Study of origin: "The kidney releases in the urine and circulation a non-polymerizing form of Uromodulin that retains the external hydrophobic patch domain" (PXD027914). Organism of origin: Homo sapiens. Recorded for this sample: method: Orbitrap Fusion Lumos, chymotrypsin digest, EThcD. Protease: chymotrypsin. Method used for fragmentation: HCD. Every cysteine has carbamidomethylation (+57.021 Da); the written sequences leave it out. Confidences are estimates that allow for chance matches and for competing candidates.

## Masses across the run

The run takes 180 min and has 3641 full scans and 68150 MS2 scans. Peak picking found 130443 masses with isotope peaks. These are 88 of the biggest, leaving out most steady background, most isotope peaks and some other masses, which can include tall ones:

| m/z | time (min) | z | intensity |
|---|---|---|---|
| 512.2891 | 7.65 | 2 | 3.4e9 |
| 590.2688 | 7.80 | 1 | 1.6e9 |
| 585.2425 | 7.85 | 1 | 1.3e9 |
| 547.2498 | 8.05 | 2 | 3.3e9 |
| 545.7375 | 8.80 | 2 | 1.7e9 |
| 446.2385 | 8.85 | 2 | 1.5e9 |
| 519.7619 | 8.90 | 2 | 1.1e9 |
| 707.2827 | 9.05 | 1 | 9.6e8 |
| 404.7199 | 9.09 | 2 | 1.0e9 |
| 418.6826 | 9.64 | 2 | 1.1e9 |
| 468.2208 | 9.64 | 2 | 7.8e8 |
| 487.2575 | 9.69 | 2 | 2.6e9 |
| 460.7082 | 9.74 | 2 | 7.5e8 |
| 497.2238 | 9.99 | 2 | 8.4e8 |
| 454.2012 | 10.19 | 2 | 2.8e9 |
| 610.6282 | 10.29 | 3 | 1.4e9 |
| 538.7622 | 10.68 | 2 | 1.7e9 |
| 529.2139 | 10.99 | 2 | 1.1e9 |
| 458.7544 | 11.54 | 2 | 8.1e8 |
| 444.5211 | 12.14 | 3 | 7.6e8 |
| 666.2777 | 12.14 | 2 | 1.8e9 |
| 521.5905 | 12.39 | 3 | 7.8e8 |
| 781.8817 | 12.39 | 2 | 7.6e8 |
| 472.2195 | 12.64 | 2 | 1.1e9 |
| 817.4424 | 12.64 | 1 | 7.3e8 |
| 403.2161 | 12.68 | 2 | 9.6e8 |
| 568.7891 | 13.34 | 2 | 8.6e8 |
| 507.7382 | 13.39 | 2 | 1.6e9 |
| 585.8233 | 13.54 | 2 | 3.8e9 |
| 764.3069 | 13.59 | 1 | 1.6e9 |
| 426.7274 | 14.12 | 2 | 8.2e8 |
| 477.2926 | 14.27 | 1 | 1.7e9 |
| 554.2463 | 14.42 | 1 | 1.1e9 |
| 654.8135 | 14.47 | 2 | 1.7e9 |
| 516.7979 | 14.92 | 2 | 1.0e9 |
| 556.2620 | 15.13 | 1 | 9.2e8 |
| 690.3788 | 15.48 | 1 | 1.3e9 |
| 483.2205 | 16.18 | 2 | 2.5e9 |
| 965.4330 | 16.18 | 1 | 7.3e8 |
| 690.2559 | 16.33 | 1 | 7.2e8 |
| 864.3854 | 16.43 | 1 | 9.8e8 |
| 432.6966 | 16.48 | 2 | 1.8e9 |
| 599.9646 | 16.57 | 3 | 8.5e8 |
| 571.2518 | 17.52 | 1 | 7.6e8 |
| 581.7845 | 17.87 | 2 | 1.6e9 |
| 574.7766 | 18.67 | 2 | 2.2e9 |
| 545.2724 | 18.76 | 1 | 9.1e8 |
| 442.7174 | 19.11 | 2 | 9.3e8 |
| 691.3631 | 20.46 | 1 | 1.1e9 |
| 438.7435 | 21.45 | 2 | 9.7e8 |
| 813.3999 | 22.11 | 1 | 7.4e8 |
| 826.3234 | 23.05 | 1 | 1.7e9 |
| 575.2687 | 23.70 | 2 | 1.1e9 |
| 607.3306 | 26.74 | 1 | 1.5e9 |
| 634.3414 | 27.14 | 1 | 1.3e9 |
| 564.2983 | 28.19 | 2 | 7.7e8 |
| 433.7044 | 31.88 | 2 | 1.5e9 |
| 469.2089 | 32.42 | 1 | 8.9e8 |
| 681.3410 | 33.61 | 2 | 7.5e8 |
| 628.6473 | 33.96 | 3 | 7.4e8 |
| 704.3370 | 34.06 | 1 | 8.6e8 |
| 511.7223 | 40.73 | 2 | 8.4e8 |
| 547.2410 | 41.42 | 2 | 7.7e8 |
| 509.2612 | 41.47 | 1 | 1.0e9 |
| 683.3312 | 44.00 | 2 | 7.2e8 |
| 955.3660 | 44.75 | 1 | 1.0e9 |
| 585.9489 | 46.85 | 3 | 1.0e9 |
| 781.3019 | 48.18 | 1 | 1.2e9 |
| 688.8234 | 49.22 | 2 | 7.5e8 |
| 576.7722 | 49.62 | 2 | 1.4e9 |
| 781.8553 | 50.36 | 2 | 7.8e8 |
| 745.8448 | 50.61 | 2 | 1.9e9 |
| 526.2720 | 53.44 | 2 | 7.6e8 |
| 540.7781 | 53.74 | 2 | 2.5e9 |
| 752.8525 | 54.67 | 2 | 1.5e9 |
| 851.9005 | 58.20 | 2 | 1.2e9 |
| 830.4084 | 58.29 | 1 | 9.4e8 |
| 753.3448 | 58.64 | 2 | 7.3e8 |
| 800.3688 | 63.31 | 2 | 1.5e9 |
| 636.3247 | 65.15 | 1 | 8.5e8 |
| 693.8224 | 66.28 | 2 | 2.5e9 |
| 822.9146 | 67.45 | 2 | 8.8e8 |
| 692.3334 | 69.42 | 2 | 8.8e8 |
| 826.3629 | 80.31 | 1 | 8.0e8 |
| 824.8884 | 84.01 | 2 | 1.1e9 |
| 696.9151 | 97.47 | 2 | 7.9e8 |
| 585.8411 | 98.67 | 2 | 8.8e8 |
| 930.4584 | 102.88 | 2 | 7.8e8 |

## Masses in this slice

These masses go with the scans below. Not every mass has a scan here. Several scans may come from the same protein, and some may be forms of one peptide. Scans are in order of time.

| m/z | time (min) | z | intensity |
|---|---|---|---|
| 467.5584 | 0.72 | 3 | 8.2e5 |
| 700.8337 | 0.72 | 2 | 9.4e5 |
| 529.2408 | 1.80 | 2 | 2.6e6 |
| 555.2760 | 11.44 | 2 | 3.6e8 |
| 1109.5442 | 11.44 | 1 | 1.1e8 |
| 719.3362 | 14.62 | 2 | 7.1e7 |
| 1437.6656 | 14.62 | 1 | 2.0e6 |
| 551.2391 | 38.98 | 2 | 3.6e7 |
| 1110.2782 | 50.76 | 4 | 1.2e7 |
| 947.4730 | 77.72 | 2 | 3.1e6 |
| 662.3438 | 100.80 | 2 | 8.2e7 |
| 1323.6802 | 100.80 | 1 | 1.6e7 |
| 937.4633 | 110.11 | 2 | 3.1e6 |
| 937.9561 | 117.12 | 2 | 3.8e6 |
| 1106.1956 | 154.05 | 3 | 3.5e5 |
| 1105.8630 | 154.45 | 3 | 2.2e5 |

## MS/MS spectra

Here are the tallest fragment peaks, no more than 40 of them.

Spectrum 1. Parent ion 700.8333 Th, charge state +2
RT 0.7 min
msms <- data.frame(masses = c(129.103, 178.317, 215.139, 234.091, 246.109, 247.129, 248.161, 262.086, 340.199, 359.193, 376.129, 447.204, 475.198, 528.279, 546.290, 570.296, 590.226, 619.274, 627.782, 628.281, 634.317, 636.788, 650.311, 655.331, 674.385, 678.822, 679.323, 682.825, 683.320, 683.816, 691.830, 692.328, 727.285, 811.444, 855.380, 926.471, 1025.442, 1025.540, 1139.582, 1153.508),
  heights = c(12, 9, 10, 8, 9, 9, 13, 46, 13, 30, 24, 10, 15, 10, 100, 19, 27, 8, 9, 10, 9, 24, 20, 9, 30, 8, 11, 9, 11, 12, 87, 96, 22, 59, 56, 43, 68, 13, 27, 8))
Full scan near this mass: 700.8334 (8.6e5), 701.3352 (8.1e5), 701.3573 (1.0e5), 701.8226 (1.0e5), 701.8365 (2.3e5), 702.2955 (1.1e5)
Best match: TCNVDHKPSNTK (99%)
Annotated peaks: 546.29 = y5 | 692.33 = parent-NH3++ | 691.83 = parent-H2O++ | 811.44 = y7 | 855.38 = b7 | 262.09 = b2 | 926.47 = y8 | 674.39 = y6 | 1139.58 = y10 | 590.23 = b5 | 376.13 = b3 | 727.29 = b6 | 650.31 = y11++ | 570.30 = y10++ | 475.20 = b4 | 248.16 = y2 | 1025.54 = y9 | 129.10 = y1-H2O | 528.28 = y5-H2O | 628.28 = b11++ isotope | 447.20 = a4 | 627.78 = b11++ | 1153.51 = b10 | 234.09 = a2 | 619.27 = b11-NH3++

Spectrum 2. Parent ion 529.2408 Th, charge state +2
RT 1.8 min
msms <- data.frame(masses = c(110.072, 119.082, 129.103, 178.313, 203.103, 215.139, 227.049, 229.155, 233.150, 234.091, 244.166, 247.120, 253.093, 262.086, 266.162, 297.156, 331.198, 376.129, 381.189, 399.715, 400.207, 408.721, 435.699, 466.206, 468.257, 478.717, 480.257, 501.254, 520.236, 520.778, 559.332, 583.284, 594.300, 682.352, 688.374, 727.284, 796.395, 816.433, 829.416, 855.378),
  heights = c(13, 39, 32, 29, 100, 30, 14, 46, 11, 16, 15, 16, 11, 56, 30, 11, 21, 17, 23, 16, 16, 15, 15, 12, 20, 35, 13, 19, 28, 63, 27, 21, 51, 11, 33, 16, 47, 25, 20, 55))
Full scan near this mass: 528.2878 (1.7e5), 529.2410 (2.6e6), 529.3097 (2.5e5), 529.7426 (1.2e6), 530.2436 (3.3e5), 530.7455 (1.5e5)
Against scan 1, this peptide measures about 343.18 Da lighter. The peaks in common include scan 1's b2, b3, b6 and b7. Shifted by that mass: that scan's y5 to 203.10 (y2 here), y6 to 331.20 (y3 here), y7 to 468.26 (y4 here), y8 to 583.28 (y5 here), y9 to 682.35 (y6 here).
Best match: TCNVDHKPS (99%)
Annotated peaks: 203.10 = y2 | 262.09 = b2 | 855.38 = b7 | 796.40 = y7 | 478.72 = y8++ | 266.16 = internal HK | 520.24 = parent-H2O++ | 381.19 = internal DHK | 583.28 = y5 | 331.20 = y3 | 468.26 = y4 | 376.13 = b3 | 727.28 = b6 | 234.09 = a2 | 480.26 = internal VDHK | 110.07 = imm. H | 466.21 = internal NVDH | 682.35 = y6 | 253.09 = internal DH

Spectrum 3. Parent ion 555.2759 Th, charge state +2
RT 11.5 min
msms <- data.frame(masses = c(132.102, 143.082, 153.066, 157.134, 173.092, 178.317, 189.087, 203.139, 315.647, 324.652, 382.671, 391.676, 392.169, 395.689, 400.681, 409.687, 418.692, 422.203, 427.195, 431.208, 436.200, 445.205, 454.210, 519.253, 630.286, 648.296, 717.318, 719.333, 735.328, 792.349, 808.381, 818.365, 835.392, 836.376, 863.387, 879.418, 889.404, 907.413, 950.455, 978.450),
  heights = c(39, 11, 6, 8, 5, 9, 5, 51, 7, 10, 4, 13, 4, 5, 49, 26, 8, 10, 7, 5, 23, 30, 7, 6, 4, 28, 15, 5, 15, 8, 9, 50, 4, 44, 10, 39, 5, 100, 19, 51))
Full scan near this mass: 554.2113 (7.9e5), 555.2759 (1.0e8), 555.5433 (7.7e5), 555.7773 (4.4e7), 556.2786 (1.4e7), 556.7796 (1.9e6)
Best match: SRSTSESTAAL (99%)
Annotated peaks: 907.41 = b9 | 203.14 = y2 | 978.45 = b10 | 818.37 = b8-H2O | 836.38 = b8 | 879.42 = a9 | 132.10 = y1 | 445.21 = b9-H2O++ | 648.30 = b6 | 409.69 = b8-H2O++ | 950.46 = a10 | 735.33 = b7 | 717.32 = b7-H2O | 143.08 = internal AA | 324.65 = b6++ | 808.38 = a8 | 418.69 = b8++ | 454.21 = b9++ | 315.65 = b6-H2O++ | 519.25 = b5 | 889.40 = b9-H2O | 189.09 = internal ST | 173.09 = internal TA | 630.29 = b6-H2O

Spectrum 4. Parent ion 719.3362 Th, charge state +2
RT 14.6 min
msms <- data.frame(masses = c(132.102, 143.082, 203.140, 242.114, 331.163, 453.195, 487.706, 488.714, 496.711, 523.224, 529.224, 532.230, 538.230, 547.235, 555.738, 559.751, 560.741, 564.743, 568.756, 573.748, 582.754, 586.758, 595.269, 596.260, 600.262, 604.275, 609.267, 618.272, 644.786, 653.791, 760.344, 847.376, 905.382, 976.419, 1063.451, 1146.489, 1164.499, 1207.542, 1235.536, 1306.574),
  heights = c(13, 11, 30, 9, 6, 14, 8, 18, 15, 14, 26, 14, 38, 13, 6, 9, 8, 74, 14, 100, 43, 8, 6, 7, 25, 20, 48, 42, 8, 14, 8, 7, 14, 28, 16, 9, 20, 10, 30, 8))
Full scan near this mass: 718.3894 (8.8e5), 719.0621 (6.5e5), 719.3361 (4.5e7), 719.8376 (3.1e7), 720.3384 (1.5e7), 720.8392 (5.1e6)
Against scan 3, this peptide measures about 328.12 Da heavier. Shared peaks include scan 3's y1 and y2. Shifted by that mass, divided by the ion's charge: scan 3's b5 to 847.38 (b8 here), b6 to 976.42 (b9 here), b6++ to 488.71 (b9++ here), b7 to 1063.45 (b10 here), b8 to 1164.50 (b11 here).
Best match: APCSRSTSESTAAL (99%)
Annotated peaks: 573.75 = b11-H2O++ | 609.27 = b12-H2O++ | 582.75 = b11++ | 618.27 = b12++ | 203.14 = y2 | 1235.54 = b12 | 976.42 = b9 | 1164.50 = b11 | 488.71 = b9++ | 1063.45 = b10 | 532.23 = b10++ | 523.22 = b10-H2O++ | 653.79 = b13++ | 132.10 = y1 | 143.08 = internal AA | 1207.54 = a12 | 1146.49 = b11-H2O | 1306.57 = b13 | 644.79 = b13-H2O++ | 760.34 = b7 | 847.38 = b8 | 331.16 = internal STAA

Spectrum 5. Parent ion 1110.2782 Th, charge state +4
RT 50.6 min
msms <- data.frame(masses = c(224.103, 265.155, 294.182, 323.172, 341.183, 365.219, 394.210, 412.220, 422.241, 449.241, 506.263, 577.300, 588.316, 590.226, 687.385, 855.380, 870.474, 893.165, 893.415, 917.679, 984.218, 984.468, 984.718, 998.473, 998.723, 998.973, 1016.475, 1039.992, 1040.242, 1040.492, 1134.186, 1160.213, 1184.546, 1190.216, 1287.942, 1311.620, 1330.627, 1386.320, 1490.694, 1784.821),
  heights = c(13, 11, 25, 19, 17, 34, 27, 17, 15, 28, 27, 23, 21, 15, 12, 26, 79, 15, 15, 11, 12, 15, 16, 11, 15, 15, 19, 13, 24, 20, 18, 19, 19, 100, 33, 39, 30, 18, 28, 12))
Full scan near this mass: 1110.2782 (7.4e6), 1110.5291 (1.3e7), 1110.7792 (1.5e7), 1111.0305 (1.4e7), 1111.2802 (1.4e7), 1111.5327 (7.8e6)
Best match: TCNVDHKPSNTKVDKTVERKCCVECPPCPAPPVAGPSVF (60%); else something unlisted (40%)
Annotated peaks: 1190.22 = b30+++ | 870.47 = y9 | 1311.62 = b34+++ | 365.22 = internal APPV | 1287.94 = b33+++ | 1330.63 = b35+++ | 449.24 = y4 | 506.26 = y5 | 855.38 = b7 | 294.18 = internal PPV | 577.30 = y6 | 1184.55 = y21-NH3++ | 1134.19 = b28+++ | 341.18 = internal GPSV | 590.23 = b5 | 422.24 = internal PPVAG | 1784.82 = b30++ | 265.16 = y2

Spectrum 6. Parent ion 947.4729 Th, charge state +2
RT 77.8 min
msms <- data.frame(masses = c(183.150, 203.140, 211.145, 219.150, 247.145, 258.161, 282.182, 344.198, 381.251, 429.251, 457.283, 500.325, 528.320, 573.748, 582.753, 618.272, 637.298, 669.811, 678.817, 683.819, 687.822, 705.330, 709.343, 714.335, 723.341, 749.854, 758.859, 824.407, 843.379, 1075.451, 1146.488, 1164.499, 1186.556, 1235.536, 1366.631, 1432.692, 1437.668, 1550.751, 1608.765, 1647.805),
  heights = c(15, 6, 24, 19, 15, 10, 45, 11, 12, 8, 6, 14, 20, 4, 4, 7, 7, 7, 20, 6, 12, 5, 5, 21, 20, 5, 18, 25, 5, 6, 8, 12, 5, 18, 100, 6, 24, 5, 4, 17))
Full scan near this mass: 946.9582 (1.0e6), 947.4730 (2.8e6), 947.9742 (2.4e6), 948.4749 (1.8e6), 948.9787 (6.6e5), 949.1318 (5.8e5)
Best match: VFPLAPCSRSTSESTAAL (90%)
Annotated peaks: 1366.63 = y13 | 282.18 = internal PLA | 824.41 = y16++ | 211.15 = internal PL | 1437.67 = y14 | 528.32 = b5 | 219.15 = a2 | 1647.81 = y16 | 183.15 = internal PL-CO | 247.15 = b2 | 500.33 = a5 | 344.20 = b3 | 429.25 = internal FPLA | 683.82 = y13++ | 1432.69 = b13 | 457.28 = b4 | 203.14 = y2 | 1550.75 = y15

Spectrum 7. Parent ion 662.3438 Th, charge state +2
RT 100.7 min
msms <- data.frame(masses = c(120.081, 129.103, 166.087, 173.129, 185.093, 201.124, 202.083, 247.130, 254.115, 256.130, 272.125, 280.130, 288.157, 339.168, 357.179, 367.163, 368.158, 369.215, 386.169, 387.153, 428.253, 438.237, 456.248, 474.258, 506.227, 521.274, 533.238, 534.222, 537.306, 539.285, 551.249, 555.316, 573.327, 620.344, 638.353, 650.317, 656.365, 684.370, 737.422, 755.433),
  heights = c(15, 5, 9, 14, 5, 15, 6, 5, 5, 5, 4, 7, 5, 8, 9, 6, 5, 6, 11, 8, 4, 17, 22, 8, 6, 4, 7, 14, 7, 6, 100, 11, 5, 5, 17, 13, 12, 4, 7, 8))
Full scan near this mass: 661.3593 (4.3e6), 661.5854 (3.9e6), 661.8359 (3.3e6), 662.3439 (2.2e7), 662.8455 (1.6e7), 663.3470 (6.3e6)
Best match: SLSSVVTVPSSNF (99%)
Annotated peaks: 551.25 = y5 | 456.25 = b5-H2O | 201.12 = b2 | 120.08 = imm. F | 173.13 = a2 | 534.22 = y5-NH3 | 650.32 = y6 | 656.37 = b7-H2O | 386.17 = internal PSSN | 555.32 = b6-H2O | 357.18 = b4-H2O | 166.09 = y1 | 474.26 = b5 | 755.43 = b8-H2O | 280.13 = y2 | 533.24 = y5-H2O | 202.08 = internal SN | 367.16 = y3 | 254.12 = internal PSS-H2O | 573.33 = b6 | 185.09 = internal PS | 288.16 = b3 | 272.13 = internal PSS

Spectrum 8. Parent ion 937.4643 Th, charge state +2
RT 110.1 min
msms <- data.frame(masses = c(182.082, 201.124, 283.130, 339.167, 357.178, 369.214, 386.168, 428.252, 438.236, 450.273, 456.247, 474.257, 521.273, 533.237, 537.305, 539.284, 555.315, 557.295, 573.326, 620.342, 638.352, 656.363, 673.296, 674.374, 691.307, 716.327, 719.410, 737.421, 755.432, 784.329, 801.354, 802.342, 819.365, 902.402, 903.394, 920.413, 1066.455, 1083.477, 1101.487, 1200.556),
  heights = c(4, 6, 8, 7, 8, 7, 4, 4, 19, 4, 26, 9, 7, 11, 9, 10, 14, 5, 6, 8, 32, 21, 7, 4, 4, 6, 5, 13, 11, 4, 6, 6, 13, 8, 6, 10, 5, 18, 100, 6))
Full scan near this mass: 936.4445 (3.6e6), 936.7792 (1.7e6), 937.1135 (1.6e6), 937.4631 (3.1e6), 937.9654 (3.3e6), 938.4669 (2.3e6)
Relative to scan 7, this peptide measures about 550.24 Da heavier. Recurring here: scan 7's b2, b5 and b6. Moved by the same mass: scan 7's y1 to 716.33 (y6 here), y5 to 1101.49 (y10 here), y6 to 1200.56 (y11 here).
Best match: SLSSVVTVPSSNFGTQTY (90%)
Annotated peaks: 1101.49 = y10 | 456.25 = b5-H2O | 656.36 = b7-H2O | 1083.48 = y10-H2O | 555.32 = b6-H2O | 755.43 = b8-H2O | 533.24 = internal PSSNF | 474.26 = b5 | 283.13 = y2 | 357.18 = b4-H2O | 573.33 = b6 | 201.12 = b2 | 1200.56 = y11 | 716.33 = y6 | 182.08 = y1 | 674.37 = b7 | 386.17 = internal PSSN

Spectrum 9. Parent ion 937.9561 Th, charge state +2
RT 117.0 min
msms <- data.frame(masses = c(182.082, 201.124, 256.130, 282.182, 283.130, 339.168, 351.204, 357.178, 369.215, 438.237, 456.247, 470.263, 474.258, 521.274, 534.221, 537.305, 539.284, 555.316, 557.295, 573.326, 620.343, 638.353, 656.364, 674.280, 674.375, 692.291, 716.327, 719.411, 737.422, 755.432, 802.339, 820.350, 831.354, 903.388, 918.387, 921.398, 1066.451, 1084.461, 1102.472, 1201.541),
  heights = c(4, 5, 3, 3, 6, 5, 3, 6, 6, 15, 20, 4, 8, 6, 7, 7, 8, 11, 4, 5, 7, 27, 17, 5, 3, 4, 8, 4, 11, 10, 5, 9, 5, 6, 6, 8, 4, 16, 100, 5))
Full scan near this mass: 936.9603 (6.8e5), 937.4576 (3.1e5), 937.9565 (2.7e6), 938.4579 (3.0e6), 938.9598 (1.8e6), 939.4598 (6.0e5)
Against scan 8, this peptide measures about 0.98 Da heavier. The peaks in common include scan 8's b2, b5, b6, b7, y1, y2 and y6. Moved by the same mass: that scan's y10 to 1102.47, y11 to 1201.54.
Best match: SLSSVVTVPSSN[+0.9840]FGTQTY (98%)
Annotated peaks: 1102.47 = y10 | 456.25 = b5-H2O | 656.36 = b7-H2O | 1084.46 = y10-H2O | 555.32 = b6-H2O | 755.43 = b8-H2O | 474.26 = b5 | 716.33 = y6 | 534.22 = internal PSSN[+0.9840]F | 283.13 = y2 | 918.39 = y8 | 357.18 = b4-H2O | 831.35 = y7 | 573.33 = b6 | 1201.54 = y11 | 201.12 = b2 | 182.08 = y1 | 674.38 = b7

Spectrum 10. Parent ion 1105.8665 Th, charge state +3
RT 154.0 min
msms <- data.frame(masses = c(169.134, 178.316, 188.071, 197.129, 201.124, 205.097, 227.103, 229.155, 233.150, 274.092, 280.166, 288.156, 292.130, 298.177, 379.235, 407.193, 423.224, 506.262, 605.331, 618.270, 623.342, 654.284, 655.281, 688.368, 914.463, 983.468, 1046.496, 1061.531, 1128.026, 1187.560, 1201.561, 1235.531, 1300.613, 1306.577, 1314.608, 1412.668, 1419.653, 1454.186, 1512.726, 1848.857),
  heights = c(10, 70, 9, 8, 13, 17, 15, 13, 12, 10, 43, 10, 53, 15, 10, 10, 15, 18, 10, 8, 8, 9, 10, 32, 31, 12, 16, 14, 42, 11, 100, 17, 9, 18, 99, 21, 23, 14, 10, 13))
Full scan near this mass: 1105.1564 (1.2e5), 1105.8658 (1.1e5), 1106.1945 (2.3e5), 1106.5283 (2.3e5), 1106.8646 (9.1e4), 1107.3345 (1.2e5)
Compared with scan 4, this peptide measures about 1877.92 Da heavier. The peaks in common include scan 4's b12, b12++ and b13.
Best match: APCSRSTSESTAALGCLVKDYFPEPVTVSW (90%)
Annotated peaks: 1201.56 = b22++ | 1314.61 = b24++ | 292.13 = y2 | 280.17 = internal PVT-H2O | 1128.03 = b21++ | 688.37 = y6 | 914.46 = y8 | 1419.65 = b14 | 1412.67 = b26++ | 1306.58 = b13 | 506.26 = internal VKDY | 1235.53 = b12 | 205.10 = y1 | 1046.50 = b20++ | 227.10 = internal PE | 298.18 = internal PVT | 423.22 = internal PEPV | 1454.19 = b27-H2O++ | 1061.53 = y9 | 201.12 = internal VT | 1848.86 = b18 | 288.16 = internal TVS | 407.19 = internal KDY | 169.13 = internal PV-CO | 1512.73 = b28++ | 197.13 = internal PV | 623.34 = internal PEPVTV | 618.27 = b12++

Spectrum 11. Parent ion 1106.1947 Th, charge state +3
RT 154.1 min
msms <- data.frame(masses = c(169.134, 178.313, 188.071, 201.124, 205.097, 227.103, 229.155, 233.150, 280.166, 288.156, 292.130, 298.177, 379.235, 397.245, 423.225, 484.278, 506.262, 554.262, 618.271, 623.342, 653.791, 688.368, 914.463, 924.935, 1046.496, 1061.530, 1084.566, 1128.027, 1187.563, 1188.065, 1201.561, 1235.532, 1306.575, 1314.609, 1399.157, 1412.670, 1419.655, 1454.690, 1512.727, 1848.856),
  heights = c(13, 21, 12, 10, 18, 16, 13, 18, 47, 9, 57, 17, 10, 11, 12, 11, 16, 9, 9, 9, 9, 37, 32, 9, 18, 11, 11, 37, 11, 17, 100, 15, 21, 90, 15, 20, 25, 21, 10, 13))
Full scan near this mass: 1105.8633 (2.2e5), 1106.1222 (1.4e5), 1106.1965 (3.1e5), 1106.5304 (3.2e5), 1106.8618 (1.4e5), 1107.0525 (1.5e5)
Best match: APCSRSTSESTAALGCLVKDYFPEPVTVSW via the M+1 peak (90%)
Annotated peaks: 1201.56 = b22++ | 1314.61 = b24++ | 292.13 = y2 | 280.17 = internal PVT-H2O | 1128.03 = b21++ | 688.37 = y6 | 914.46 = y8 | 1419.66 = b14 | 1454.69 = b27-NH3++ | 1306.58 = b13 | 1412.67 = b26++ | 1046.50 = b20++ | 205.10 = y1 | 298.18 = internal PVT | 227.10 = internal PE | 506.26 = internal VKDY | 1235.53 = b12 | 1848.86 = b18 | 423.23 = internal PEPV | 484.28 = internal PVTVS | 397.25 = internal PVTV | 1061.53 = y9 | 201.12 = internal VT | 1512.73 = b28++ | 288.16 = internal TVS | 653.79 = b13++ | 924.94 = b18++ | 554.26 = internal KDYF | 623.34 = internal PEPVTV | 618.27 = b12++

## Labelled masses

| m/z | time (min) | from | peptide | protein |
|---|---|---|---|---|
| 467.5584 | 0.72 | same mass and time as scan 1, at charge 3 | TCNVDHKPSNTK | IGHG2 (or a close relative) |
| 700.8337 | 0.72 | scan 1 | TCNVDHKPSNTK | IGHG2 (or a close relative) |
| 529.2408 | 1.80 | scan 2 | TCNVDHKPS | IGHG2 (or a close relative) |
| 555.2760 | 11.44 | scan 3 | SRSTSESTAAL | IGHG2 (or a close relative) |
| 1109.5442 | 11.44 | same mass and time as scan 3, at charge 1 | SRSTSESTAAL | IGHG2 (or a close relative) |
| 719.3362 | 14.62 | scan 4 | APCSRSTSESTAAL | IGHG2 (or a close relative) |
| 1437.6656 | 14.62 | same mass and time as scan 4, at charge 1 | APCSRSTSESTAAL | IGHG2 (or a close relative) |
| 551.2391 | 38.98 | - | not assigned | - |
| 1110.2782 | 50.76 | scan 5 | TCNVDHKPSNTKVDKTVERKCCVECPPCPAPPVAGPSVF (uncertain) | IGHG2, if the peptide is right |
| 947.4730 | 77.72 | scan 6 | VFPLAPCSRSTSESTAAL | IGHG2 (or a close relative) |
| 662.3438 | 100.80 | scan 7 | SLSSVVTVPSSNF | IGHG2 |
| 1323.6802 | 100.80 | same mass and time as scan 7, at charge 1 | SLSSVVTVPSSNF | IGHG2 |
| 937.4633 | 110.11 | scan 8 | SLSSVVTVPSSNFGTQTY | IGHG2 |
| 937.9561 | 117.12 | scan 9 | SLSSVVTVPSSN[+0.9840]FGTQTY | IGHG2 |
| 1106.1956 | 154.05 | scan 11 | APCSRSTSESTAALGCLVKDYFPEPVTVSW via the M+1 peak | IGHG2 (or a close relative) |
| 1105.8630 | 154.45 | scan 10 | APCSRSTSESTAALGCLVKDYFPEPVTVSW | IGHG2 (or a close relative) |

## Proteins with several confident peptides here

- Scans 1, 2, 3, 4, 6, 7, 8, 9, 10 and 11: 8 peptides of Immunoglobulin heavy constant gamma 2 (IGHG2, P01859). These scans cover residues 8-41 and 64-93 of its 395 residues. 6 of the peptides could also come from a close relative. Scan 5 may belong here too.